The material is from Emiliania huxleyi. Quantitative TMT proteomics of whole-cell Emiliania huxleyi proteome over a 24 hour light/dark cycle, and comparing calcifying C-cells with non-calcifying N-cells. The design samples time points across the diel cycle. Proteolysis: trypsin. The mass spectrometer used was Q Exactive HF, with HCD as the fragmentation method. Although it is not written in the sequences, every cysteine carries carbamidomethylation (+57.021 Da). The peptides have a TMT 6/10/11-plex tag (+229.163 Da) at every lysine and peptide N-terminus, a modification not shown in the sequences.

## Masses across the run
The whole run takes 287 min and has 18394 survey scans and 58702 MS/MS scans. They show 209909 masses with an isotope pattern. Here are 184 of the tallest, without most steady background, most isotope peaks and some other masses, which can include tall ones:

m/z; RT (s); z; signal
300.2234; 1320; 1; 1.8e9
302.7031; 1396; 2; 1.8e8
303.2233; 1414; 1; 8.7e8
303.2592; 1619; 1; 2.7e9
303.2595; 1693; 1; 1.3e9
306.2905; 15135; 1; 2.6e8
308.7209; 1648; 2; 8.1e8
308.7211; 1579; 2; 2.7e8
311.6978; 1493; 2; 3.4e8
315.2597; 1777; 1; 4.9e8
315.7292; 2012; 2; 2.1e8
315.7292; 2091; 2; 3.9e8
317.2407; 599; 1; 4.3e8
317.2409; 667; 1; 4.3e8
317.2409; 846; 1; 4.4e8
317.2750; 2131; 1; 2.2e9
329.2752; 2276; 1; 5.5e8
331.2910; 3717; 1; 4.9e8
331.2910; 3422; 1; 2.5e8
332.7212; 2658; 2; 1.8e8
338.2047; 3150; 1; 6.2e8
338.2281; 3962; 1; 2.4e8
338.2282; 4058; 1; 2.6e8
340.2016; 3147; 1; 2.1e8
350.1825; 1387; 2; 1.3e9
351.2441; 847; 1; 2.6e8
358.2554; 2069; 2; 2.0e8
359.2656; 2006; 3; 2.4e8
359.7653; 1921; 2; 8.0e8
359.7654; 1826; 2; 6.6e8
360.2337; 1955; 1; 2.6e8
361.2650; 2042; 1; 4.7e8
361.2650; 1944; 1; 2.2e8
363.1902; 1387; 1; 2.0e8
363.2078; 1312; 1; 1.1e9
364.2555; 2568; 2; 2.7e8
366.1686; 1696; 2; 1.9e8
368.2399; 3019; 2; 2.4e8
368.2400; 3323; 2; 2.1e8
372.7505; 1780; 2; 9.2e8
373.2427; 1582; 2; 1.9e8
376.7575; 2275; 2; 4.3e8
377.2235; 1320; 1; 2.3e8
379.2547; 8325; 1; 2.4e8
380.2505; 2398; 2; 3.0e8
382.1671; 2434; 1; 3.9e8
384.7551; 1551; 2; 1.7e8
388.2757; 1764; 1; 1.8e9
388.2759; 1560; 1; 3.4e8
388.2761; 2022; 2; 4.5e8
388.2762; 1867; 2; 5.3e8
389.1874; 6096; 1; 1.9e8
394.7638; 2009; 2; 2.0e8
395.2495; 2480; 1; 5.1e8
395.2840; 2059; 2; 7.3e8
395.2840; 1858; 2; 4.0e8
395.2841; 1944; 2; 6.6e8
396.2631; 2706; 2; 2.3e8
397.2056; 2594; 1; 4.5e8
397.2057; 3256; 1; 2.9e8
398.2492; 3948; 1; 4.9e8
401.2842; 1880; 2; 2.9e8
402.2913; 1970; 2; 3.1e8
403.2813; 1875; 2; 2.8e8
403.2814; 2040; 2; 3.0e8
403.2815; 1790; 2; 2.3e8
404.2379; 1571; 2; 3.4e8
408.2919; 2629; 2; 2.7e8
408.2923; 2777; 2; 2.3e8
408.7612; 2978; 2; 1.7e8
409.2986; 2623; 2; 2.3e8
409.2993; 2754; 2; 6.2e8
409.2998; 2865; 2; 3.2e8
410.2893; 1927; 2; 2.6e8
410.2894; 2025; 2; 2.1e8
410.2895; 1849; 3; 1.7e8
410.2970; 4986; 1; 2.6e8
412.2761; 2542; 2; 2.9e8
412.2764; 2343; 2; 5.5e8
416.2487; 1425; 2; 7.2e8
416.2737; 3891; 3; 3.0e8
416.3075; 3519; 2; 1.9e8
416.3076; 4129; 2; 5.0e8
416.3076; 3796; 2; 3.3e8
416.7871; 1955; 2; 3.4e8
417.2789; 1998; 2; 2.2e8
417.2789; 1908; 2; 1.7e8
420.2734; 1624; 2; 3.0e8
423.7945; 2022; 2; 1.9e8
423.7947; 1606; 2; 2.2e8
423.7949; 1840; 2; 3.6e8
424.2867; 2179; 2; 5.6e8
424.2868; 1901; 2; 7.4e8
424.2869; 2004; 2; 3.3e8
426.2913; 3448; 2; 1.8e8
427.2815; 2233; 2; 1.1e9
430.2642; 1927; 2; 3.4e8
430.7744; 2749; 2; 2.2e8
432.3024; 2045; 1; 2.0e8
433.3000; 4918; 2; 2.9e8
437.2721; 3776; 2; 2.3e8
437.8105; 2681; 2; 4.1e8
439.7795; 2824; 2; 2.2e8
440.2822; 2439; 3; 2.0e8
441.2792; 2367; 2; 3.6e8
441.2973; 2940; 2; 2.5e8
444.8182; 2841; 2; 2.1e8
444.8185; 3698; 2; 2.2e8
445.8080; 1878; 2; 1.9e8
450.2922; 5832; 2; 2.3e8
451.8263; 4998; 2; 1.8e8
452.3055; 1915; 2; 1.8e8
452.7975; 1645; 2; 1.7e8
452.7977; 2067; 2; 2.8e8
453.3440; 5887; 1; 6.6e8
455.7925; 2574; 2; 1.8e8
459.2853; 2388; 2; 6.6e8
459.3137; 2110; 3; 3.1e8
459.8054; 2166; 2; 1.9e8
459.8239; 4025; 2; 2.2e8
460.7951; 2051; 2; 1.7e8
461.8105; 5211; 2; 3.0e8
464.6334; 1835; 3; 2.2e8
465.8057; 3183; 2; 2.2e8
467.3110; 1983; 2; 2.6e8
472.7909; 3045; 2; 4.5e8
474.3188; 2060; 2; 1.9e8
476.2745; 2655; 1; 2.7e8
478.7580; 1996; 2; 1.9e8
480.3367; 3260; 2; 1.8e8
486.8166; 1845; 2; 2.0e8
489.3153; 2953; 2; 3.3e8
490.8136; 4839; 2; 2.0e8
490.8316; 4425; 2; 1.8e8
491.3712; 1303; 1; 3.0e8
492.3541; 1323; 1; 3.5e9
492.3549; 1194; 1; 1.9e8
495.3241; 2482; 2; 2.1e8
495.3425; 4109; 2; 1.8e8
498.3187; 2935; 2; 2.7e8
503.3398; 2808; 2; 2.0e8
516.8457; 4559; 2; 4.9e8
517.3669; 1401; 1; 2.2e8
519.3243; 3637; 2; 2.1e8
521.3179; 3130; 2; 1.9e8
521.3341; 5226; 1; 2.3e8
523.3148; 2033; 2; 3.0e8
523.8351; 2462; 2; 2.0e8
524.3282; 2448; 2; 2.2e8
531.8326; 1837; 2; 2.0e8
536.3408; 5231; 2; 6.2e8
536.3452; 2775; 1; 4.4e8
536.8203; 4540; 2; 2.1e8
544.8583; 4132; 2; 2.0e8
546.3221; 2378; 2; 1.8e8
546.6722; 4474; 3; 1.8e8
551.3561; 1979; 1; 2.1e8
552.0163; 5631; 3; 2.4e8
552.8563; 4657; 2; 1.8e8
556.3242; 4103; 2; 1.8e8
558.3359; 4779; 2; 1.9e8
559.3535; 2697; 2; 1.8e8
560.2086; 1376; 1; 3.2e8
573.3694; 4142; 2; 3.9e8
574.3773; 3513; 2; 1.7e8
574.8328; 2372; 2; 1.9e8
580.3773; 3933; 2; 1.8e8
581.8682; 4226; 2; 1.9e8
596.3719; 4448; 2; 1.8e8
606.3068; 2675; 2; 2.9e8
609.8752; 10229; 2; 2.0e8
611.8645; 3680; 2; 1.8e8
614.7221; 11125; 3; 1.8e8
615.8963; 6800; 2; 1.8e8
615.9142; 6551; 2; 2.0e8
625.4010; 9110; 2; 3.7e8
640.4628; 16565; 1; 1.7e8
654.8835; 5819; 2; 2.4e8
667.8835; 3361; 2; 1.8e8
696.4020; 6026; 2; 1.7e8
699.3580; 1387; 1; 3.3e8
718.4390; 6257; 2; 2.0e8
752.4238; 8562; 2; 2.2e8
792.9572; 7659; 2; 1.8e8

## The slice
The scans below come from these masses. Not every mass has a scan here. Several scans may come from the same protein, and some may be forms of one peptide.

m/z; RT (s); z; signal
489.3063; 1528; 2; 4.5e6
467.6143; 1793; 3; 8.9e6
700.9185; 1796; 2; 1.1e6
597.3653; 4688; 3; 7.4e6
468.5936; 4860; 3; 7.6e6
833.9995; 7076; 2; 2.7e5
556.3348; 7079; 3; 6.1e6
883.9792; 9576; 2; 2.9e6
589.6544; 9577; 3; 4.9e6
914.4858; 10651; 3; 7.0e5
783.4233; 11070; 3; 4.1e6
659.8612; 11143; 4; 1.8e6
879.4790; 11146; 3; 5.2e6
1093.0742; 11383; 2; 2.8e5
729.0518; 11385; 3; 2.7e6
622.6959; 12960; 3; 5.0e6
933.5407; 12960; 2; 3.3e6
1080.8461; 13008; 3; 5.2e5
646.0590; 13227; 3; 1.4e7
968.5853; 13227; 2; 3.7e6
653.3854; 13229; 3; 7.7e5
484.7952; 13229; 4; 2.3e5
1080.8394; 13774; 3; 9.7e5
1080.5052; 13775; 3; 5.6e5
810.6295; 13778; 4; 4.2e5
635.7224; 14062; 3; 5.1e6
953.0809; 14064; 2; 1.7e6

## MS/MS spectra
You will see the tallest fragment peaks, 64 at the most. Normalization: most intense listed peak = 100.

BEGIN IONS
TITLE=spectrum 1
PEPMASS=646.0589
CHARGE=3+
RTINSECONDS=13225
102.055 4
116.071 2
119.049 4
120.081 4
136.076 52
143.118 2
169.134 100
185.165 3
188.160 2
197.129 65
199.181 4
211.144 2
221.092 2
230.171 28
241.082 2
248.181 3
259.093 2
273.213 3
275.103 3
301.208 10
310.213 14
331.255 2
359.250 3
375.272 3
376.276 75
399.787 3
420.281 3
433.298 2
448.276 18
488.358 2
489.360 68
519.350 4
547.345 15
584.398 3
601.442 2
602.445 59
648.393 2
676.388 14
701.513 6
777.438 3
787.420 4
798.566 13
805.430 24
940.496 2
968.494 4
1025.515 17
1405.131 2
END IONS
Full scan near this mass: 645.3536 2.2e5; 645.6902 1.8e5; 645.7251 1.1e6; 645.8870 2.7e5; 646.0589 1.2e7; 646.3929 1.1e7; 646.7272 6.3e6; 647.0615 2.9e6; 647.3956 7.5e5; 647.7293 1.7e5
Peptide: AFVEEYGLPVIIK, probability 99%
From: pyruvate carboxylase (EHUX00137_LOCUS17370, A0A7S3SBE0)
Fragment assignments: 102.055 [E immonium] | 120.081 [F immonium] | 136.076 [Y immonium] | 169.134 [int. PV-CO] | 197.129 [int. PV] | 211.144 [int. LP] | 221.092 [int. YG] | 230.171 [cleaved tag] | 241.082 [int. EE-H2O] | 259.093 [int. EE] | 273.213 [a1] | 301.208 [b1] | 310.213 [int. LPV] | 359.250 [y1-NH3] | 376.276 [y1] | 399.787 [y5(2+)] | 420.281 [a2] | 448.276 [b2] | 489.360 [y2] | 519.350 [a3] | 547.345 [b3] | 602.445 [y3] | 648.393 [a4] | 676.388 [b4] | 701.513 [y4] | 777.438 [a5] | 787.420 [b5-H2O] | 798.566 [y5] | 805.430 [b5] | 940.496 [a6] | 968.494 [b6] | 1025.515 [b7]

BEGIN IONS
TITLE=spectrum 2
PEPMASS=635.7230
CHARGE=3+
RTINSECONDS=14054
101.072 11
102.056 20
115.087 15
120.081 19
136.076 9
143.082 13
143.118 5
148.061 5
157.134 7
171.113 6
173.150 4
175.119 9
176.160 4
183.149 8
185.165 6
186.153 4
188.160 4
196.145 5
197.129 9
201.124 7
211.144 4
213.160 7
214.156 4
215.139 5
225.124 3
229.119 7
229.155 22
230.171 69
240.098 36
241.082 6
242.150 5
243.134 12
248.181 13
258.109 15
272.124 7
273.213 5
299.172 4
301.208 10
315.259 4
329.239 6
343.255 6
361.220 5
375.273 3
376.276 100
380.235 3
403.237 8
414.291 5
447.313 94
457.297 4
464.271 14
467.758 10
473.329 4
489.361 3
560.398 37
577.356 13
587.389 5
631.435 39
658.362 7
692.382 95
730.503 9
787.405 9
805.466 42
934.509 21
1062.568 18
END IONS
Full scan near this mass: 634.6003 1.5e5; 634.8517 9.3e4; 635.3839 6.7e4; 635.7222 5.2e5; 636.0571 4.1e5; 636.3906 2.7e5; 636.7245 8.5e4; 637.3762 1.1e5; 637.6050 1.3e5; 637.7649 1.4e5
Peptide: AYLDIEQIVALAK, probability 99%
From: pyruvate carboxylase (EHUX00137_LOCUS17370, A0A7S3SBE0)
Fragment assignments: 101.072 [Q immonium] | 102.056 [E immonium] | 136.076 [Y immonium] | 143.118 [int. VA-CO] | 171.113 [int. VA] | 185.165 [int. IV-CO] | 201.124 [int. LD-CO] | 213.160 [int. IV] | 214.156 [int. QI-CO] | 215.139 [int. IE-CO] | 225.124 [int. IE-H2O] | 229.119 [int. LD] | 230.171 [cleaved tag] | 240.098 [int. EQ-H2O] | 242.150 [int. QI] | 243.134 [int. IE] | 258.109 [int. EQ] | 273.213 [a1] | 301.208 [b1] | 376.276 [y1] | 447.313 [y2] | 464.271 [b2] | 560.398 [y3] | 577.356 [b3] | 631.435 [y4] | 692.382 [b4] | 730.503 [y5] | 805.466 [b5] | 934.509 [b6] | 1062.568 [b7]

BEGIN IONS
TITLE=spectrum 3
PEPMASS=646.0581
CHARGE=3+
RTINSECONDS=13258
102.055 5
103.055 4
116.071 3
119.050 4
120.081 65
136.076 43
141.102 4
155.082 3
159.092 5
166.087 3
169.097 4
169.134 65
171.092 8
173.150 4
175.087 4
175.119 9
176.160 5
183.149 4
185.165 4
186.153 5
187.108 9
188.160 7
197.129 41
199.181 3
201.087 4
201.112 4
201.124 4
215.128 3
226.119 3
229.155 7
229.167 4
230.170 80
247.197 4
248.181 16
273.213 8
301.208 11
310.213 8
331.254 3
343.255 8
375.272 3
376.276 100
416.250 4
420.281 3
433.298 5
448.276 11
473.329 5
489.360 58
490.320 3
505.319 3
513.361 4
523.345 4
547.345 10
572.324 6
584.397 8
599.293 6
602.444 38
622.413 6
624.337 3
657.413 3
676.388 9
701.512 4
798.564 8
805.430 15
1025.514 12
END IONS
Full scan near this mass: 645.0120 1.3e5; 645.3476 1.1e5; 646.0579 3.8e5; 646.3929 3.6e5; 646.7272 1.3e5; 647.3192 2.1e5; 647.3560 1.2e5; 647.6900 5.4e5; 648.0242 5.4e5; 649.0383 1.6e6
Same precursor as scan 1. Recurring here: that scan's b4, b5, b7, y1, y2, y3, y4 and y5.
Peptide: AFVEEYGLPVIIK, probability 99%
From: pyruvate carboxylase (EHUX00137_LOCUS17370, A0A7S3SBE0)
Fragment assignments: 102.055 [E immonium] | 120.081 [F immonium] | 136.076 [Y immonium] | 169.134 [int. PV-CO] | 197.129 [int. PV] | 230.170 [cleaved tag] | 273.213 [a1] | 301.208 [b1] | 310.213 [int. LPV] | 376.276 [y1] | 420.281 [a2] | 448.276 [b2] | 489.360 [y2] | 547.345 [b3] | 602.444 [y3] | 676.388 [b4] | 701.512 [y4] | 798.564 [y5] | 805.430 [b5] | 1025.514 [b7]

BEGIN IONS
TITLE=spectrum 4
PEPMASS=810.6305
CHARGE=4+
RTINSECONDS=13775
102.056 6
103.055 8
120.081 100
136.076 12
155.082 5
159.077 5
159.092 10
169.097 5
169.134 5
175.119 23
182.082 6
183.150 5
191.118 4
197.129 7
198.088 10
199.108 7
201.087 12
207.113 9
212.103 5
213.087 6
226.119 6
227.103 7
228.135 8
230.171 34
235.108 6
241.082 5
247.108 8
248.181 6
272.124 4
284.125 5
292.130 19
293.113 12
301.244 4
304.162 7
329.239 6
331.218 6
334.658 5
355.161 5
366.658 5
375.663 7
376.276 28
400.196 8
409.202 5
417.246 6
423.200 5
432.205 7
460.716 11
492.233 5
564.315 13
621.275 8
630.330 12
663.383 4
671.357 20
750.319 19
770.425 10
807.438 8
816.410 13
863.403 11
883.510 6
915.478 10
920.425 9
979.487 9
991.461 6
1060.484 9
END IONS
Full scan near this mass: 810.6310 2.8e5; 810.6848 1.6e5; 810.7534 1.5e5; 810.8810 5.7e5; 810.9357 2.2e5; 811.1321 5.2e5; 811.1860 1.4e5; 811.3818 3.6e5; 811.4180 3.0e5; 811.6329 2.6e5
Peptide: DM[+15.9949]EELGASFASASTEAEAAFGDGSVFLER, probability 90%
From: pyruvate carboxylase (EHUX00137_LOCUS17370, A0A7S3SBE0)
Fragment assignments: 102.056 [E immonium] | 120.081 [F immonium] | 175.119 [y1] | 230.171 [cleaved tag] | 272.124 [int. AEA] | 304.162 [y2] | 417.246 [y3] | 492.233 [b2] | 564.315 [y4] | 621.275 [b3] | 663.383 [y5] | 750.319 [b4] | 807.438 [y7] | 863.403 [b5] | 920.425 [b6] | 979.487 [y9] | 991.461 [b7] | 1060.484 [b8-H2O]

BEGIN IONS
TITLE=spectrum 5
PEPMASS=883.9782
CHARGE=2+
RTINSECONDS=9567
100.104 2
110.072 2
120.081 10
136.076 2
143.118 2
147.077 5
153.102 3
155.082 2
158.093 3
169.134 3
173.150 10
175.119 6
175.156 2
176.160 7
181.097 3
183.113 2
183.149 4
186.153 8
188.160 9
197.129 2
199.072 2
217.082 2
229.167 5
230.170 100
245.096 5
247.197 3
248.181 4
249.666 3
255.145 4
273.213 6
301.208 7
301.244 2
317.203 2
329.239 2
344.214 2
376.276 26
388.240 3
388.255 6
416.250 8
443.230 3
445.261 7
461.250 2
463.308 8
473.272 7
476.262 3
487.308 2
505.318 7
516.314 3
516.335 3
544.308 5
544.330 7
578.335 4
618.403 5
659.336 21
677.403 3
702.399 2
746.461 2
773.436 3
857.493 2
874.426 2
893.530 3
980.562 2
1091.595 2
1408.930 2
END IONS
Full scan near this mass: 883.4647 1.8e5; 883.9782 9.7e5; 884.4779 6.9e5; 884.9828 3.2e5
Peptide: WGADQSFQLEK, probability 99%
From: pyruvate carboxylase (EHUX00137_LOCUS17370, A0A7S3SBE0)
Fragment assignments: 120.081 [F immonium] | 230.170 [cleaved tag] | 376.276 [y1] | 388.255 [a1] | 416.250 [b1] | 473.272 [b2] | 487.308 [y2-H2O] | 505.318 [y2] | 516.314 [a3] | 544.308 [b3] | 618.403 [y3] | 659.336 [b4] | 746.461 [y4] | 874.426 [b6] | 893.530 [y5] | 980.562 [y6] | 1091.595 [y7-NH3]

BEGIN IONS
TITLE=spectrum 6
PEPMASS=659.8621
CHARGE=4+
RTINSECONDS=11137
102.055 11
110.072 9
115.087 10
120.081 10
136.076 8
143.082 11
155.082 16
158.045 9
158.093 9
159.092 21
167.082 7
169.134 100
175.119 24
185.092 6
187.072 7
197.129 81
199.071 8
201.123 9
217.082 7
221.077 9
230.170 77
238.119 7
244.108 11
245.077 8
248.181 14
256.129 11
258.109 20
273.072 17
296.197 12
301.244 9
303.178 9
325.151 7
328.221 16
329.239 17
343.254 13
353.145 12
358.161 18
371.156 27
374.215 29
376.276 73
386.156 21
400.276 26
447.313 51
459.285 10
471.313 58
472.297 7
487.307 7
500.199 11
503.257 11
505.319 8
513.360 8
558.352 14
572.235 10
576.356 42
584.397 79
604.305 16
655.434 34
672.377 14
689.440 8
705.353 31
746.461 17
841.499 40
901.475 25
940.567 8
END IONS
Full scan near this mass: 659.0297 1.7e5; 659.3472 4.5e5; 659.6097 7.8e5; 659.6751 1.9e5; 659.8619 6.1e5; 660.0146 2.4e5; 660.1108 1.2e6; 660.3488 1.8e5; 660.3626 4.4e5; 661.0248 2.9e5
Peptide: VAAIAADVPVVPGTDEPVTTEAGAR at M+1, probability 99%
From: pyruvate carboxylase (EHUX00137_LOCUS17370, A0A7S3SBE0)
Fragment assignments: 102.055 [E immonium] | 158.093 [y1-NH3] | 175.119 [y1] | 230.170 [cleaved tag] | 238.119 [int. PGT-H2O] | 256.129 [int. PGT] | 258.109 [int. AAD] | 296.197 [int. VPV] | 301.244 [a1] | 303.178 [y3] | 329.239 [b1] | 371.156 [int. PGTD] | 374.215 [y4] | 400.276 [b2] | 471.313 [b3] | 500.199 [int. PGTDE] | 503.257 [y5] | 584.397 [b4] | 604.305 [y6] | 655.434 [b5] | 705.353 [y7] | 841.499 [b7] | 901.475 [y9] | 940.567 [b8]

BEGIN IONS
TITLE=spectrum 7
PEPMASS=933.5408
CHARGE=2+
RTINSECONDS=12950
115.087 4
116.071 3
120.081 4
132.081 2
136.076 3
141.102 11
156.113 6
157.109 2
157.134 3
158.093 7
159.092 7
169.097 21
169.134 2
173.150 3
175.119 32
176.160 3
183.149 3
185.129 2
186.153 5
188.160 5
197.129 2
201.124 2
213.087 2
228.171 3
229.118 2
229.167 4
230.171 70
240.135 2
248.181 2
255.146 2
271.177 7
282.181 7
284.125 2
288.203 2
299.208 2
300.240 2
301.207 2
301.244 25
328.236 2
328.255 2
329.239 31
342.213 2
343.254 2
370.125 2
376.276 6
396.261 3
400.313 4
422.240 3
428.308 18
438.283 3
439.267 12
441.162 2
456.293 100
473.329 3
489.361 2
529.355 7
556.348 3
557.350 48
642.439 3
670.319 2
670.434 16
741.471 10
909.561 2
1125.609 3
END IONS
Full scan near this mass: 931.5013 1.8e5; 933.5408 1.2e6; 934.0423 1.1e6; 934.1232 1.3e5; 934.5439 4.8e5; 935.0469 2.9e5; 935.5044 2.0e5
Peptide: VVEIAPAWSLDPALR, probability 99%
From: pyruvate carboxylase (EHUX00137_LOCUS17370, A0A7S3SBE0)
Fragment assignments: 141.102 [int. AP-CO] | 157.109 [y1-H2O] | 157.134 [int. IA-CO] | 158.093 [y1-NH3] | 159.092 [W immonium] | 169.097 [int. AP] | 175.119 [y1] | 185.129 [int. IA] | 201.124 [int. SL] | 213.087 [int. DP] | 229.118 [int. VE] | 230.171 [cleaved tag] | 240.135 [int. APA] | 271.177 [y2-NH3] | 282.181 [int. IAP] | 284.125 [int. DPA] | 288.203 [y2] | 301.244 [a1] | 329.239 [b1] | 342.213 [y3-NH3] | 400.313 [a2] | 428.308 [b2] | 438.283 [y4-H2O] | 439.267 [y4-NH3] | 456.293 [y4] | 529.355 [a3] | 557.350 [b3] | 642.439 [a4] | 670.319 [int. PAWSLD] | 670.434 [b4] | 741.471 [b5] | 909.561 [b7] | 1125.609 [y10]

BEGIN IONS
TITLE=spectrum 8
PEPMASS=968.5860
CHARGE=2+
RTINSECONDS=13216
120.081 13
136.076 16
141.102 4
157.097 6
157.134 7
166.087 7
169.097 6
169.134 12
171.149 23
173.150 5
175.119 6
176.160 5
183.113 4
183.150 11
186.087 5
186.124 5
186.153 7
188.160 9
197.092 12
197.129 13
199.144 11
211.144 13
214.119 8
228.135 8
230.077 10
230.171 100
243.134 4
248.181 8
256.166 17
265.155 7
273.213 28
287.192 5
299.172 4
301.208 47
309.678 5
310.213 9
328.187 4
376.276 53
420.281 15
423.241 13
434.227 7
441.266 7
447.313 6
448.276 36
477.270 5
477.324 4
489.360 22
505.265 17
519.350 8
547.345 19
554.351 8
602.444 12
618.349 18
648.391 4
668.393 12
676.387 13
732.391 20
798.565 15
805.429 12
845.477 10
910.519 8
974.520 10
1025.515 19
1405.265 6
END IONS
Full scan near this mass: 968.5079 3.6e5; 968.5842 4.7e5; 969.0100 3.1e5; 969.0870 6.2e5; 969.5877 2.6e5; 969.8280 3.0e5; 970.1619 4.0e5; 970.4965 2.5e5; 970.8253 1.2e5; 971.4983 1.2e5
The same neutral mass as scan 1, in a different charge state and at about the same time. Shared peaks include that scan's b3, b4, b5, b7, y1, y2, y3 and y5.
Peptide: AFVEEYGLPVIIK, probability 99%
From: pyruvate carboxylase (EHUX00137_LOCUS17370, A0A7S3SBE0)
Fragment assignments: 120.081 [F immonium] | 136.076 [Y immonium] | 230.171 [cleaved tag] | 273.213 [a1] | 301.208 [b1] | 310.213 [int. LPV] | 376.276 [y1] | 420.281 [a2] | 448.276 [b2] | 489.360 [y2] | 519.350 [a3] | 547.345 [b3] | 602.444 [y3] | 648.391 [a4] | 676.387 [b4] | 798.565 [y5] | 805.429 [b5] | 1025.515 [b7]

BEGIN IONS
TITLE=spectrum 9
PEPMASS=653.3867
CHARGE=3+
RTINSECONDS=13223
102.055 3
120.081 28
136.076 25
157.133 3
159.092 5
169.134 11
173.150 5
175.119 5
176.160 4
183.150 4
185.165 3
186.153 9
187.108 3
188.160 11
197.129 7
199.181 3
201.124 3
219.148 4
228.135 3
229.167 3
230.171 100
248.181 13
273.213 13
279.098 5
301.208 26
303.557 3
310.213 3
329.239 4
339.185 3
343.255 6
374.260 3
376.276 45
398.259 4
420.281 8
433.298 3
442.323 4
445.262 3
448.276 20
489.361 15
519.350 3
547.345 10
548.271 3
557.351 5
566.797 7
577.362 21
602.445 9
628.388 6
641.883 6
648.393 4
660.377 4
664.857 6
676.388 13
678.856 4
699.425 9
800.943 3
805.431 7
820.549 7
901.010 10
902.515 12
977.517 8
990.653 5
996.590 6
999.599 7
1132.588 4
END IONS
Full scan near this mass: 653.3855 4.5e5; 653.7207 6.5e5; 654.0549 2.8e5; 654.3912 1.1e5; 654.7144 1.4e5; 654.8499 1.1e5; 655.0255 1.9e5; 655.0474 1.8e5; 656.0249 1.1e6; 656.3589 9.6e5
Peptide: not identified

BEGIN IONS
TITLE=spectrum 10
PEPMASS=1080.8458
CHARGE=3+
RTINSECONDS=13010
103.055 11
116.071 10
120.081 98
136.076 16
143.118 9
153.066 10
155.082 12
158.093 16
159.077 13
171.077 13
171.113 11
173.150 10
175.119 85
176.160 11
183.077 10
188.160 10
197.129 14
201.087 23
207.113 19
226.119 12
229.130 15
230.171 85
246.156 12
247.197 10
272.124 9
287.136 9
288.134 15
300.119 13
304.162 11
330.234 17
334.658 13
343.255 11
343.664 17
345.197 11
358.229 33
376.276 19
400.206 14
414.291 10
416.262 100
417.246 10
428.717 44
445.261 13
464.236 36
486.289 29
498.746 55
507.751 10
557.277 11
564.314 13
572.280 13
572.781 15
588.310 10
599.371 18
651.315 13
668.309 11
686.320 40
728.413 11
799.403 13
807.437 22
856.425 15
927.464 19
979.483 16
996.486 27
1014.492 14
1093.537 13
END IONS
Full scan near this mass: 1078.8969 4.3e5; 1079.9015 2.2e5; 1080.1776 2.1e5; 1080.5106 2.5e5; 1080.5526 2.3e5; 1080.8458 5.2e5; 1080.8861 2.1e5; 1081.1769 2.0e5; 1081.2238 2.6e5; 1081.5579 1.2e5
Peptide: DM[+15.9949]EELGASFASASTEAEAAFGDGSVFLER at M+1, probability 70% or something else, probability 30%
From: pyruvate carboxylase (EHUX00137_LOCUS17370, A0A7S3SBE0), if the peptide is right
Fragment assignments: 120.081 [F immonium] | 158.093 [y1-NH3] | 175.119 [y1] | 230.171 [cleaved tag] | 272.124 [int. AEA] | 287.136 [y2-NH3] | 304.162 [y2] | 345.197 [b1] | 417.246 [y3] | 464.236 [a2] | 557.277 [b3-CH4SO] | 564.314 [y4] | 686.320 [b4-CH4SO] | 799.403 [b5-CH4SO] | 807.437 [y7] | 856.425 [b6-CH4SO] | 927.464 [b7-CH4SO] | 979.483 [y9] | 1014.492 [b8-CH4SO]

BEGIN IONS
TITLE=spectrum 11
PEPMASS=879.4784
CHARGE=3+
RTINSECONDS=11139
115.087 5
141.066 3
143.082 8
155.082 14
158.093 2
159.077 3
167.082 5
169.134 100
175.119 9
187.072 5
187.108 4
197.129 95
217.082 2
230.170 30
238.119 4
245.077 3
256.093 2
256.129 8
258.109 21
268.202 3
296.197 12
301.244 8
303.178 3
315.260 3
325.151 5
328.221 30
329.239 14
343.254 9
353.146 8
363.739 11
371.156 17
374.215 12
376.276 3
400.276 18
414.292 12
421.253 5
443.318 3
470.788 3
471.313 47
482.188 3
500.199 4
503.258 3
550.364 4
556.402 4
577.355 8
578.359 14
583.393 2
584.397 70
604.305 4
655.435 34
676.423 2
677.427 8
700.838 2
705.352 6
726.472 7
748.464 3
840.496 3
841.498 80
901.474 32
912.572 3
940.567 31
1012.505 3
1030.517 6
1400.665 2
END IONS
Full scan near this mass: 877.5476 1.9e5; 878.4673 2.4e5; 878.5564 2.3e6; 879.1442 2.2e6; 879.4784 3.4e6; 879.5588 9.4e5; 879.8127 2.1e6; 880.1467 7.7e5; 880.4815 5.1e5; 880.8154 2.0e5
Peptide: VAAIAADVPVVPGTDEPVTTEAGAR at M+1, probability 99%
From: pyruvate carboxylase (EHUX00137_LOCUS17370, A0A7S3SBE0)
Fragment assignments: 115.087 [int. AA-CO] | 141.066 [int. GT-H2O] | 143.082 [int. AA] | 155.082 [int. PG] | 158.093 [y1-NH3] | 159.077 [int. GT] | 169.134 [int. VP-CO] | 175.119 [y1] | 187.072 [int. AD] | 197.129 [int. VP] | 217.082 [int. TD] | 230.170 [cleaved tag] | 238.119 [int. PGT-H2O] | 245.077 [int. DE] | 256.129 [int. PGT] | 258.109 [int. AAD] | 296.197 [int. VPV] | 301.244 [a1] | 303.178 [y3] | 329.239 [b1] | 371.156 [int. PGTD] | 374.215 [y4] | 400.276 [b2] | 443.318 [a3] | 471.313 [b3] | 500.199 [int. PGTDE] | 503.258 [y5] | 556.402 [a4] | 584.397 [b4] | 604.305 [y6] | 655.435 [b5] | 700.838 [y14(2+)] | 705.352 [y7] | 726.472 [b6] | 841.498 [b7] | 901.474 [y9] | 912.572 [a8] | 940.567 [b8] | 1012.505 [y10-H2O] | 1030.517 [y10] | 1400.665 [y14]

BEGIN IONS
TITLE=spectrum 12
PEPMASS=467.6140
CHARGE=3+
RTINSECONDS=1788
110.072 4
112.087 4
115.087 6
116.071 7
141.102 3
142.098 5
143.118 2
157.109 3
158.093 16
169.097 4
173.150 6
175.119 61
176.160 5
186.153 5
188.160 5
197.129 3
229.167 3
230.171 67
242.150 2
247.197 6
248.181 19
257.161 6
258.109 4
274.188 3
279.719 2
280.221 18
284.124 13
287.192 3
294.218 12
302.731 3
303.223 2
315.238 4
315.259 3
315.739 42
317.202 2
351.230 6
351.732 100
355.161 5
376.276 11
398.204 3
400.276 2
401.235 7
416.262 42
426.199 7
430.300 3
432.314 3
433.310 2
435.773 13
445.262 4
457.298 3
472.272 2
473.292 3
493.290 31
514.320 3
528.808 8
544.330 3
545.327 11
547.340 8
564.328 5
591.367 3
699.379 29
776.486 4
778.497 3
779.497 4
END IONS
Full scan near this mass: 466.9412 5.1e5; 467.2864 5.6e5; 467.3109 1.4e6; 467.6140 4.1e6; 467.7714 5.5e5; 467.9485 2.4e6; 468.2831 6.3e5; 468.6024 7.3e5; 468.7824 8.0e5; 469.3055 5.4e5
Peptide: KDPADAAVR, probability 99%
From: pyruvate carboxylase (EHUX00137_LOCUS17370, A0A7S3SBE0)
Fragment assignments: 112.087 [R-NH3 immonium] | 141.102 [int. PA-CO] | 157.109 [y1-H2O] | 158.093 [y1-NH3] | 169.097 [int. PA] | 175.119 [y1] | 230.171 [cleaved tag] | 242.150 [int. AAV] | 257.161 [y2-NH3] | 258.109 [int. ADA] | 274.188 [y2] | 284.124 [int. DPA] | 294.218 [b1(2+)] | 351.732 [b2(2+)] | 355.161 [int. PADA] | 416.262 [y4] | 426.199 [int. PADAA] | 435.773 [b4(2+)] | 493.290 [b5(2+)] | 528.808 [b6(2+)] | 564.328 [b7(2+)] | 699.379 [y7]

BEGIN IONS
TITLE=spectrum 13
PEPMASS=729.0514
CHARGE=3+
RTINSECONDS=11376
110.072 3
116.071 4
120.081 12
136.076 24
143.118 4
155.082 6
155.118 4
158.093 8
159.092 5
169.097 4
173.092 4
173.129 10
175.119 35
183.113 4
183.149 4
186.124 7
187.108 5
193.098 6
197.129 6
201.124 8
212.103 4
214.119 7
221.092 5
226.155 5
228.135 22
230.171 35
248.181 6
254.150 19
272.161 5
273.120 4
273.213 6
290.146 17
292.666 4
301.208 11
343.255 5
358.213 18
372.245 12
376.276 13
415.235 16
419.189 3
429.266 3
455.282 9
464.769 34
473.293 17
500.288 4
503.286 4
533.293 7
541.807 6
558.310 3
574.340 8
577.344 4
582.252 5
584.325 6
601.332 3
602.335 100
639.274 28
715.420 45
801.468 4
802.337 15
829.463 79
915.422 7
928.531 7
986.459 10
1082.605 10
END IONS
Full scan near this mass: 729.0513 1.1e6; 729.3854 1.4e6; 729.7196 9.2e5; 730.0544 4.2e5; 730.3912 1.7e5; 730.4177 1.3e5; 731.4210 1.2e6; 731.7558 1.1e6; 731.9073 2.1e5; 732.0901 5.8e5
Peptide: AATELNVATVAIYGYEDR, probability 99%
From: pyruvate carboxylase (EHUX00137_LOCUS17370, A0A7S3SBE0)
Fragment assignments: 136.076 [Y immonium] | 155.082 [int. AT-H2O] | 158.093 [y1-NH3] | 173.092 [int. AT] | 173.129 [int. TV-CO] | 175.119 [y1] | 183.113 [int. TV-H2O] | 186.124 [int. NV-CO] | 193.098 [int. YG-CO] | 201.124 [int. TV] | 214.119 [int. NV] | 221.092 [int. YG] | 228.135 [int. LN] | 230.171 [cleaved tag] | 254.150 [int. VAT-H2O] | 272.161 [int. VAT] | 273.120 [y2-NH3] | 273.213 [a1] | 290.146 [y2] | 301.208 [b1] | 372.245 [b2] | 419.189 [y3] | 455.282 [b3-H2O] | 473.293 [b3] | 574.340 [a4] | 582.252 [y4] | 584.325 [b4-H2O] | 602.335 [b4] | 639.274 [y5] | 715.420 [b5] | 801.468 [a6] | 802.337 [y6] | 829.463 [b6] | 915.422 [y7] | 928.531 [b7] | 986.459 [y8] | 1082.605 [b9-H2O]

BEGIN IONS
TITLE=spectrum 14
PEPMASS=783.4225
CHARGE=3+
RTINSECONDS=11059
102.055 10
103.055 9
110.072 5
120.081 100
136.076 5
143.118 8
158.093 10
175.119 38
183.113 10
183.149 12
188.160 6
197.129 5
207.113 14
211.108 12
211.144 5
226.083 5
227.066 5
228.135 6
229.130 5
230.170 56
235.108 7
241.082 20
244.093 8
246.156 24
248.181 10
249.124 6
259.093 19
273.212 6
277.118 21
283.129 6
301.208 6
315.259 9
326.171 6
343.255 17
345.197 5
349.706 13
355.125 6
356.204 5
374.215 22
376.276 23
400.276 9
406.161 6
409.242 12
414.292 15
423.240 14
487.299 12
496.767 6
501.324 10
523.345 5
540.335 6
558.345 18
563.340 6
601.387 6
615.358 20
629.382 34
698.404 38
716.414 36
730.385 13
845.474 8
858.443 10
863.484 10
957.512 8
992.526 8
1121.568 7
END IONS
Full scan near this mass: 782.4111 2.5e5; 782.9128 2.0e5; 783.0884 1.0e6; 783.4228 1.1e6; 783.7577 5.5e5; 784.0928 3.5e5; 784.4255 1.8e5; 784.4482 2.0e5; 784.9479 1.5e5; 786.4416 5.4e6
Peptide: IASGASFEEVGLVQDQIQAR at M+1, probability 99%
From: pyruvate carboxylase (EHUX00137_LOCUS17370, A0A7S3SBE0)
Fragment assignments: 102.055 [E immonium] | 120.081 [F immonium] | 158.093 [y1-NH3] | 175.119 [y1] | 207.113 [int. SF-CO] | 228.135 [int. VQ] | 229.130 [y2-NH3] | 230.170 [cleaved tag] | 235.108 [int. SF] | 241.082 [int. EE-H2O] | 244.093 [int. QD] | 246.156 [y2] | 249.124 [int. FE-CO] | 259.093 [int. EE] | 277.118 [int. FE] | 315.259 [a1] | 343.255 [b1] | 356.204 [y3-H2O] | 374.215 [y3] | 406.161 [int. FEE] | 414.292 [b2] | 487.299 [y4] | 501.324 [b3] | 540.335 [b4-H2O] | 558.345 [b4] | 601.387 [a5] | 615.358 [y5] | 629.382 [b5] | 698.404 [b6-H2O] | 716.414 [b6] | 730.385 [y6] | 845.474 [b7-H2O] | 858.443 [y7] | 863.484 [b7] | 957.512 [y8] | 992.526 [b8] | 1121.568 [b9]

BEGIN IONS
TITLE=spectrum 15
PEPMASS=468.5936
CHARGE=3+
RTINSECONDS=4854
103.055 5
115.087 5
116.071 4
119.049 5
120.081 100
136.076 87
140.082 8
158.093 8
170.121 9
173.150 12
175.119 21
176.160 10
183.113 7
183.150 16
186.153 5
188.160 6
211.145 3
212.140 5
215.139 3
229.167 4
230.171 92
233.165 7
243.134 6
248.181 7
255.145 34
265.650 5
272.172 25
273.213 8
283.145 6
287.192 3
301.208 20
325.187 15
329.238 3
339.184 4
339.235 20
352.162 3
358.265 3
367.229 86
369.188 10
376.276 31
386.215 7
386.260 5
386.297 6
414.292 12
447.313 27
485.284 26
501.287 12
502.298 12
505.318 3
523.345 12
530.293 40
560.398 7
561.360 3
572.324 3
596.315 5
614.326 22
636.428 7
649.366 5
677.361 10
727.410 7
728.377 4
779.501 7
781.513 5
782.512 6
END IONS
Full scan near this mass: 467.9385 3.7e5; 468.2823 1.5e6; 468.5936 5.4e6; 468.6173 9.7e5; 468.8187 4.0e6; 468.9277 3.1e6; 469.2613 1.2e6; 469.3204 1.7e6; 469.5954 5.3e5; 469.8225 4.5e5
Peptide: HYFIEVNPR, probability 99%
From: pyruvate carboxylase (EHUX00137_LOCUS17370, A0A7S3SBE0)
Fragment assignments: 120.081 [F immonium] | 136.076 [Y immonium] | 158.093 [y1-NH3] | 175.119 [y1] | 215.139 [int. IE-CO] | 230.171 [cleaved tag] | 243.134 [int. IE] | 255.145 [y2-NH3] | 265.650 [b2(2+)] | 272.172 [y2] | 339.184 [b3(2+)] | 339.235 [a1] | 367.229 [b1] | 369.188 [y3-NH3] | 386.215 [y3] | 485.284 [y4] | 502.298 [a2] | 530.293 [b2] | 596.315 [y5-H2O] | 614.326 [y5] | 649.366 [a3] | 677.361 [b3] | 727.410 [y6]

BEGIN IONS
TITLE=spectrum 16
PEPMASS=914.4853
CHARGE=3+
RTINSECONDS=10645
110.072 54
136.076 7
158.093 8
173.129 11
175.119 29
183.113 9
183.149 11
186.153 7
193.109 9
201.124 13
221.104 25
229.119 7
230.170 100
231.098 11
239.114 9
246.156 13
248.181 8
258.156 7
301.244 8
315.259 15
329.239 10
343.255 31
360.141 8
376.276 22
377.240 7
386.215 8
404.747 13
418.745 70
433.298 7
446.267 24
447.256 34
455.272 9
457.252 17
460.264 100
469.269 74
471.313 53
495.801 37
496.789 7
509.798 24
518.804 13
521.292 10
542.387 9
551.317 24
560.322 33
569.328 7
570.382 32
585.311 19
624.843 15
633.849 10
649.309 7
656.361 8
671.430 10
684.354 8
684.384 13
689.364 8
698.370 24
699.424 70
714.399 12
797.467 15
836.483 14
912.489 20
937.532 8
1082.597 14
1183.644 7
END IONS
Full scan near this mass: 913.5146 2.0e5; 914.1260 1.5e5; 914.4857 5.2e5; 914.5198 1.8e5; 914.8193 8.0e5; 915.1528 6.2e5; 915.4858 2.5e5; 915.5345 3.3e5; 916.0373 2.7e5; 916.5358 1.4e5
Peptide: IQVEHTVTEEVTGIDLVQAQM[+15.9949]R, probability 99%
From: pyruvate carboxylase (EHUX00137_LOCUS17370, A0A7S3SBE0)
Fragment assignments: 110.072 [H immonium] | 158.093 [y1-NH3] | 173.129 [int. TV-CO] | 175.119 [y1] | 183.113 [int. TV-H2O] | 201.124 [int. TV] | 221.104 [int. HT-H2O] | 229.119 [int. VE] | 230.170 [cleaved tag] | 231.098 [int. TE] | 239.114 [int. HT] | 258.156 [y2-CH4SO] | 315.259 [a1] | 343.255 [b1] | 360.141 [int. TEE] | 386.215 [y3-CH4SO] | 418.745 [b5(2+)] | 457.252 [y4-CH4SO] | 460.264 [b6-H2O(2+)] | 469.269 [b6(2+)] | 471.313 [b2] | 509.798 [b7-H2O(2+)] | 518.804 [b7(2+)] | 542.387 [a3] | 560.322 [b8-H2O(2+)] | 569.328 [b8(2+)] | 570.382 [b3] | 585.311 [y5-CH4SO] | 624.843 [b9-H2O(2+)] | 633.849 [b9(2+)] | 649.309 [y5] | 671.430 [a4] | 684.384 [y6-CH4SO] | 689.364 [b10-H2O(2+)] | 698.370 [b10(2+)] | 699.424 [b4] | 797.467 [y7-CH4SO] | 836.483 [b5] | 912.489 [y8-CH4SO] | 937.532 [b6] | 1082.597 [y10-CH4SO] | 1183.644 [y11-CH4SO]

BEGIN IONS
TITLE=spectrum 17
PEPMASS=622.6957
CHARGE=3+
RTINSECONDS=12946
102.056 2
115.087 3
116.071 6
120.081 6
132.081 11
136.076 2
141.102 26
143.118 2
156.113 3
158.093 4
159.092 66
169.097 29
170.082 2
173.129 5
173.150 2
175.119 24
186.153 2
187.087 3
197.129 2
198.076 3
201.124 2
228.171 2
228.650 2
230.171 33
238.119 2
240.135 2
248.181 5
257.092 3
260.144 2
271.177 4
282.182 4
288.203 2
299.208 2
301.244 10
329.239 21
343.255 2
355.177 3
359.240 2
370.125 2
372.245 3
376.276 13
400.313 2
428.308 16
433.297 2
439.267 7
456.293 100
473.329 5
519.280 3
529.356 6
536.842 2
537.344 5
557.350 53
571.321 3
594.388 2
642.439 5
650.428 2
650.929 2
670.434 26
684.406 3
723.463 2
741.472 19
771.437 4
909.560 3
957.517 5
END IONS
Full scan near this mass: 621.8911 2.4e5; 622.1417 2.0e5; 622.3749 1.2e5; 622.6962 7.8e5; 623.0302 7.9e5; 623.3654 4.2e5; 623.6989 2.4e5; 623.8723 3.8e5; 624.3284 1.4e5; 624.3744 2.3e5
The same neutral mass as scan 7, in a different charge state and at about the same time. Shared peaks include that scan's b2, b3, b4, b5, b7, y1, y2 and y4.
Peptide: VVEIAPAWSLDPALR, probability 99%
From: pyruvate carboxylase (EHUX00137_LOCUS17370, A0A7S3SBE0)
Fragment assignments: 102.056 [E immonium] | 141.102 [int. AP-CO] | 158.093 [y1-NH3] | 159.092 [W immonium] | 169.097 [int. AP] | 173.129 [int. SL-CO] | 175.119 [y1] | 201.124 [int. SL] | 228.650 [y4(2+)] | 230.171 [cleaved tag] | 240.135 [int. APA] | 271.177 [y2-NH3] | 282.182 [int. IAP] | 288.203 [y2] | 301.244 [a1] | 329.239 [b1] | 355.177 [int. PAW] | 359.240 [y3] | 400.313 [a2] | 428.308 [b2] | 439.267 [y4-NH3] | 456.293 [y4] | 529.356 [a3] | 557.350 [b3] | 571.321 [y5] | 642.439 [a4] | 670.434 [b4] | 684.406 [y6] | 723.463 [b5-H2O] | 741.472 [b5] | 771.437 [y7] | 909.560 [b7] | 957.517 [y8]

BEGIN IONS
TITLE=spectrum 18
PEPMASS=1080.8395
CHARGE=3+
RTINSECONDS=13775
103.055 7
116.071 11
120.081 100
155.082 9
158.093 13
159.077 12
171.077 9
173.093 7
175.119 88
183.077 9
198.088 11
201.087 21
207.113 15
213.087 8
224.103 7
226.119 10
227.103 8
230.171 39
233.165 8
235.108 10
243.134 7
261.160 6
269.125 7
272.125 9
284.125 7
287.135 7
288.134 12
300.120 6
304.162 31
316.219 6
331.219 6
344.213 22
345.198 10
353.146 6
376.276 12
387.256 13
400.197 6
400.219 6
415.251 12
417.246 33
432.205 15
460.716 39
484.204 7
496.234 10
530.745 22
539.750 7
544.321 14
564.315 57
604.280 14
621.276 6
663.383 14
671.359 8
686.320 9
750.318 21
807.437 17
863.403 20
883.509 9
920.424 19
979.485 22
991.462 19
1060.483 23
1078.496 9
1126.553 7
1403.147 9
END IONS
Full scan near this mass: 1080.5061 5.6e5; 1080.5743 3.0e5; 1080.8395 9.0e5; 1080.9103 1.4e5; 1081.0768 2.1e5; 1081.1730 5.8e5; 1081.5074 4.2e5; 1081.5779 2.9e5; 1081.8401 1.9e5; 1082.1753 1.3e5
Peptide: DM[+15.9949]EELGASFASASTEAEAAFGDGSVFLER at M+1, probability 99%
From: pyruvate carboxylase (EHUX00137_LOCUS17370, A0A7S3SBE0)
Fragment assignments: 120.081 [F immonium] | 158.093 [y1-NH3] | 159.077 [int. AS] | 173.093 [int. EA-CO] | 175.119 [y1] | 183.077 [int. EA-H2O] | 201.087 [int. EA] | 207.113 [int. SF-CO] | 230.171 [cleaved tag] | 233.165 [int. FL-CO] | 235.108 [int. SF] | 243.134 [int. EL] | 261.160 [int. FL] | 272.125 [int. AEA] | 287.135 [y2-NH3] | 304.162 [y2] | 345.198 [b1] | 400.219 [y3-NH3] | 417.246 [y3] | 564.315 [y4] | 621.276 [b3] | 663.383 [y5] | 686.320 [b4-CH4SO] | 750.318 [b4] | 807.437 [y7] | 863.403 [b5] | 920.424 [b6] | 979.485 [y9] | 991.462 [b7] | 1060.483 [b8-H2O] | 1078.496 [b8] | 1126.553 [y10]

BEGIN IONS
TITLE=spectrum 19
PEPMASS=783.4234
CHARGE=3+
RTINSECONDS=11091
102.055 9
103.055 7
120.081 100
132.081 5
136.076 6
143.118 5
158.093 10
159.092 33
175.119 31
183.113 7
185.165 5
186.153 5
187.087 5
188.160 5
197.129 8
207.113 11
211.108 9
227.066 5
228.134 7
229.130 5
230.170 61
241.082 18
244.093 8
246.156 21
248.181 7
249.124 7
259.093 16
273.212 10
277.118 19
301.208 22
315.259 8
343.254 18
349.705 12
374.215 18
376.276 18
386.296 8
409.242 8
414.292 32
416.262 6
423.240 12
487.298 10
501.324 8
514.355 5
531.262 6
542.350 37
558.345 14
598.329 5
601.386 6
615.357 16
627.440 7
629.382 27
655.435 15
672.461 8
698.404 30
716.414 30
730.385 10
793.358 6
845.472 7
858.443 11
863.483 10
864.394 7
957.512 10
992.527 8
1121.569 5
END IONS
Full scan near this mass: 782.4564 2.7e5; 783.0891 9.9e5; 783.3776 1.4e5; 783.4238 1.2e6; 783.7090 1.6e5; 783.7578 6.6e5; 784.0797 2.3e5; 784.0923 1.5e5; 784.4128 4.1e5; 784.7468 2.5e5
Peptide: IASGASFEEVGLVQDQIQAR at M+1, probability 99%
From: pyruvate carboxylase (EHUX00137_LOCUS17370, A0A7S3SBE0)
Fragment assignments: 102.055 [E immonium] | 120.081 [F immonium] | 158.093 [y1-NH3] | 175.119 [y1] | 228.134 [int. VQ] | 229.130 [y2-NH3] | 230.170 [cleaved tag] | 241.082 [int. EE-H2O] | 244.093 [int. QD] | 246.156 [y2] | 249.124 [int. FE-CO] | 259.093 [int. EE] | 277.118 [int. FE] | 315.259 [a1] | 343.254 [b1] | 374.215 [y3] | 386.296 [a2] | 414.292 [b2] | 487.298 [y4] | 501.324 [b3] | 558.345 [b4] | 598.329 [y5-NH3] | 601.386 [a5] | 615.357 [y5] | 629.382 [b5] | 698.404 [b6-H2O] | 716.414 [b6] | 730.385 [y6] | 845.472 [b7-H2O] | 858.443 [y7] | 863.483 [b7] | 957.512 [y8] | 992.527 [b8] | 1121.569 [b9]

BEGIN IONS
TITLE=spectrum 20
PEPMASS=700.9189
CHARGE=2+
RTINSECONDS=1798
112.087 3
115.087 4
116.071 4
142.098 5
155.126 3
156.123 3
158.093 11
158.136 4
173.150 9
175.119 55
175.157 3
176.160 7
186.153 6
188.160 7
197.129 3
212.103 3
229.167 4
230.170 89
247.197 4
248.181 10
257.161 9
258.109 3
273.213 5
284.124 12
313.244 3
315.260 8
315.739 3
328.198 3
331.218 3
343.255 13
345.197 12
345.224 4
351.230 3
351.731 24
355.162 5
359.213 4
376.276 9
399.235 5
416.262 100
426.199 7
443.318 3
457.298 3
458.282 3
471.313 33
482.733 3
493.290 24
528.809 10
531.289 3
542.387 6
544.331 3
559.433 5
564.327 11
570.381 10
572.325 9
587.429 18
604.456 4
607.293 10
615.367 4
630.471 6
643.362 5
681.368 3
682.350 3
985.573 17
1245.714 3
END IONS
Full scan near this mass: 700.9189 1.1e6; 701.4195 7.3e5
The same neutral mass as scan 12, at another charge and at about the same time. Shared peaks include that scan's b5(2+), b6(2+), b7(2+), y1 and y4.
Peptide: KDPADAAVR, probability 99%
From: pyruvate carboxylase (EHUX00137_LOCUS17370, A0A7S3SBE0)
Fragment assignments: 112.087 [R-NH3 immonium] | 158.093 [y1-NH3] | 175.119 [y1] | 230.170 [cleaved tag] | 257.161 [y2-NH3] | 258.109 [int. ADA] | 284.124 [int. DPA] | 328.198 [y3-NH3] | 345.224 [y3] | 355.162 [int. PADA] | 399.235 [y4-NH3] | 416.262 [y4] | 426.199 [int. PADAA] | 493.290 [b5(2+)] | 528.809 [b6(2+)] | 531.289 [y5] | 559.433 [a1] | 564.327 [b7(2+)] | 587.429 [b1] | 681.368 [y7-H2O] | 682.350 [y7-NH3] | 985.573 [b5]

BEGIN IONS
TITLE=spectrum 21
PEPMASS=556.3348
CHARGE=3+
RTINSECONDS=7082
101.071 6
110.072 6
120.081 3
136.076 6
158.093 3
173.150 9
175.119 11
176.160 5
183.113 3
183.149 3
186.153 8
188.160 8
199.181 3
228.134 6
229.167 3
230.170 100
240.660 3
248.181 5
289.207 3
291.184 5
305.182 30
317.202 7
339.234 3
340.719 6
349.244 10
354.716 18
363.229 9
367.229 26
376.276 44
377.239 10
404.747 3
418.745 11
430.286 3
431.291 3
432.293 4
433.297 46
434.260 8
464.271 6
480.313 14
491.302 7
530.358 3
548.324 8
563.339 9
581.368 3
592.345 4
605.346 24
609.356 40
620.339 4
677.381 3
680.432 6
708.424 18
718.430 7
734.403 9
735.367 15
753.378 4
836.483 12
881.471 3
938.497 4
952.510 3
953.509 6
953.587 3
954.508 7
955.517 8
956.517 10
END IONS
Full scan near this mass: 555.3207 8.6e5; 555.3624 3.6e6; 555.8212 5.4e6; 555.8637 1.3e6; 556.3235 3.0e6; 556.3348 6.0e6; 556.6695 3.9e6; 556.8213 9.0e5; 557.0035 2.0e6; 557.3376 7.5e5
Peptide: HIEVQIIGDGK, probability 99%
From: pyruvate carboxylase (EHUX00137_LOCUS17370, A0A7S3SBE0)
Fragment assignments: 101.071 [Q immonium] | 110.072 [H immonium] | 228.134 [int. VQ] | 230.170 [cleaved tag] | 240.660 [b2(2+)] | 305.182 [b3(2+)] | 339.234 [a1] | 354.716 [b4(2+)] | 367.229 [b1] | 376.276 [y1] | 418.745 [b5(2+)] | 433.297 [y2] | 434.260 [y10(3+)] | 480.313 [b2] | 548.324 [y3] | 605.346 [y4] | 609.356 [b3] | 680.432 [a4] | 708.424 [b4] | 718.430 [y5] | 836.483 [b5]

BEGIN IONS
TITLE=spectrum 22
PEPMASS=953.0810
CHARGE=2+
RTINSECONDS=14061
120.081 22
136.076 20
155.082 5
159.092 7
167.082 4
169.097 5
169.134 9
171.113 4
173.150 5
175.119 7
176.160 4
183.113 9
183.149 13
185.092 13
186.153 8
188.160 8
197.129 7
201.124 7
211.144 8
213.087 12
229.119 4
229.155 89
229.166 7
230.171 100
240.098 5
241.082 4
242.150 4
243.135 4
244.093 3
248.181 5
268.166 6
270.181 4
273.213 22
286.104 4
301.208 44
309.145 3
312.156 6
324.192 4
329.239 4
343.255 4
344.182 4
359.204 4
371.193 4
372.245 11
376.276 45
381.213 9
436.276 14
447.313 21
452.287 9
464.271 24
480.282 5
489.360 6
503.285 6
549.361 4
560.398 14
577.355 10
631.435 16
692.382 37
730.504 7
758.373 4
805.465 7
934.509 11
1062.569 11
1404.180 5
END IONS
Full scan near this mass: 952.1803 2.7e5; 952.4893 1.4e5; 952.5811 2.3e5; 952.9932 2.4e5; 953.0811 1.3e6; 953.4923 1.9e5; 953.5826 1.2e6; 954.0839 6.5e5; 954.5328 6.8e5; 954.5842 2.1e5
The same neutral mass as scan 2, in a different charge state and at about the same time. The peaks in common include scan 2's b5, b6, b7, y1, y2, y3, y4 and y5.
Peptide: AYLDIEQIVALAK, probability 99%
From: pyruvate carboxylase (EHUX00137_LOCUS17370, A0A7S3SBE0)
Fragment assignments: 136.076 [Y immonium] | 230.171 [cleaved tag] | 273.213 [a1] | 301.208 [b1] | 371.193 [int. IEQ] | 376.276 [y1] | 436.276 [a2] | 447.313 [y2] | 464.271 [b2] | 549.361 [a3] | 560.398 [y3] | 577.355 [b3] | 631.435 [y4] | 692.382 [b4] | 730.504 [y5] | 805.465 [b5] | 934.509 [b6] | 1062.569 [b7]

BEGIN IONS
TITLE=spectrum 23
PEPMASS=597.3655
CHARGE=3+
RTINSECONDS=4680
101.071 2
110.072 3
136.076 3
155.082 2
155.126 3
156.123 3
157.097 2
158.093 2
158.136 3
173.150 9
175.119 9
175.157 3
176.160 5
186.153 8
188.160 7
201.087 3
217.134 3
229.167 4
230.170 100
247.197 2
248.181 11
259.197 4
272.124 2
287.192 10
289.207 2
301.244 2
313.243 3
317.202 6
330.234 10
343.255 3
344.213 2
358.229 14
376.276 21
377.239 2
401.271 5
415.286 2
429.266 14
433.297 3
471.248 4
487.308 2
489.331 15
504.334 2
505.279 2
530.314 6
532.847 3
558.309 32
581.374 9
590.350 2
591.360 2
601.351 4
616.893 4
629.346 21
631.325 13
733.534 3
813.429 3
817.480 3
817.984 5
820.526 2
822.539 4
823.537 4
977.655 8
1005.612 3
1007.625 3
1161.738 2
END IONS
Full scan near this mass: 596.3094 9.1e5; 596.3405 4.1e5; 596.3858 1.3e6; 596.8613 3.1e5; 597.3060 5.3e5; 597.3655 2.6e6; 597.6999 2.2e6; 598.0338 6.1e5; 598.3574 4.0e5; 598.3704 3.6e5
Peptide: GAAEAPSPFKK, probability 99%
From: pyruvate carboxylase (EHUX00137_LOCUS17370, A0A7S3SBE0)
Fragment assignments: 230.170 [cleaved tag] | 259.197 [a1] | 272.124 [int. AAE] | 287.192 [b1] | 330.234 [a2] | 358.229 [b2] | 376.276 [y1] | 401.271 [a3] | 429.266 [b3] | 489.331 [y4(2+)] | 530.314 [a4] | 532.847 [y5(2+)] | 558.309 [b4] | 581.374 [y6(2+)] | 591.360 [precursor-H2O(3+)] | 601.351 [a5] | 616.893 [y7(2+)] | 629.346 [b5] | 733.534 [y2] | 813.429 [b7] | 977.655 [y4] | 1161.738 [y6]

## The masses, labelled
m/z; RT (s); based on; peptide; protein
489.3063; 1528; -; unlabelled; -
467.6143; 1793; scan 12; KDPADAAVR; pyruvate carboxylase (A0A7S3SBE0)
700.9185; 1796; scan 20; KDPADAAVR; pyruvate carboxylase (A0A7S3SBE0)
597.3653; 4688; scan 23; GAAEAPSPFKK; pyruvate carboxylase (A0A7S3SBE0)
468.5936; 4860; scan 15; HYFIEVNPR; pyruvate carboxylase (A0A7S3SBE0)
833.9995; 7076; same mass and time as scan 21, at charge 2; HIEVQIIGDGK; pyruvate carboxylase (A0A7S3SBE0)
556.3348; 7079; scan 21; HIEVQIIGDGK; pyruvate carboxylase (A0A7S3SBE0)
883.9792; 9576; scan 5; WGADQSFQLEK; pyruvate carboxylase (A0A7S3SBE0)
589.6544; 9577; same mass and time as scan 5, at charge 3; WGADQSFQLEK; pyruvate carboxylase (A0A7S3SBE0)
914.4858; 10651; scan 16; IQVEHTVTEEVTGIDLVQAQM[+15.9949]R; pyruvate carboxylase (A0A7S3SBE0)
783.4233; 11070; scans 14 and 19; IASGASFEEVGLVQDQIQAR at M+1; pyruvate carboxylase (A0A7S3SBE0)
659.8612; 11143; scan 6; VAAIAADVPVVPGTDEPVTTEAGAR at M+1; pyruvate carboxylase (A0A7S3SBE0)
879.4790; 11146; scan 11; VAAIAADVPVVPGTDEPVTTEAGAR at M+1; pyruvate carboxylase (A0A7S3SBE0)
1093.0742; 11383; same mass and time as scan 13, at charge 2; AATELNVATVAIYGYEDR; pyruvate carboxylase (A0A7S3SBE0)
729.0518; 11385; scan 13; AATELNVATVAIYGYEDR; pyruvate carboxylase (A0A7S3SBE0)
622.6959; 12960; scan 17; VVEIAPAWSLDPALR; pyruvate carboxylase (A0A7S3SBE0)
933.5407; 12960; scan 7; VVEIAPAWSLDPALR; pyruvate carboxylase (A0A7S3SBE0)
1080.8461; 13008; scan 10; DM[+15.9949]EELGASFASASTEAEAAFGDGSVFLER at M+1 (uncertain); pyruvate carboxylase (A0A7S3SBE0), if the peptide is right
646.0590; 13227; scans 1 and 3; AFVEEYGLPVIIK; pyruvate carboxylase (A0A7S3SBE0)
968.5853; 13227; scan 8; AFVEEYGLPVIIK; pyruvate carboxylase (A0A7S3SBE0)
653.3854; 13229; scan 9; unlabelled; -
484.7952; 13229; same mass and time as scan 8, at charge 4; AFVEEYGLPVIIK; pyruvate carboxylase (A0A7S3SBE0)
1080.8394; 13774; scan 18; DM[+15.9949]EELGASFASASTEAEAAFGDGSVFLER at M+1; pyruvate carboxylase (A0A7S3SBE0)
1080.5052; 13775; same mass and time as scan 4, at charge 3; DM[+15.9949]EELGASFASASTEAEAAFGDGSVFLER; pyruvate carboxylase (A0A7S3SBE0)
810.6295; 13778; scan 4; DM[+15.9949]EELGASFASASTEAEAAFGDGSVFLER; pyruvate carboxylase (A0A7S3SBE0)
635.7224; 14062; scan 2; AYLDIEQIVALAK; pyruvate carboxylase (A0A7S3SBE0)
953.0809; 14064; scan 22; AYLDIEQIVALAK; pyruvate carboxylase (A0A7S3SBE0)

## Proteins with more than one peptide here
- Scans 1, 2, 3, 4, 5, 6, 7, 8, 11, 12, 13, 14, 15, 16, 17, 18, 19, 20, 21, 22 and 23: 13 peptides of pyruvate carboxylase (EHUX00137_LOCUS17370, A0A7S3SBE0). These scans cover residues 91-101, 117-134, 140-172, 222-259, 274-302, 309-319, 339-353 and 385-435 of its 1297 residues. Scan 10 may belong here too.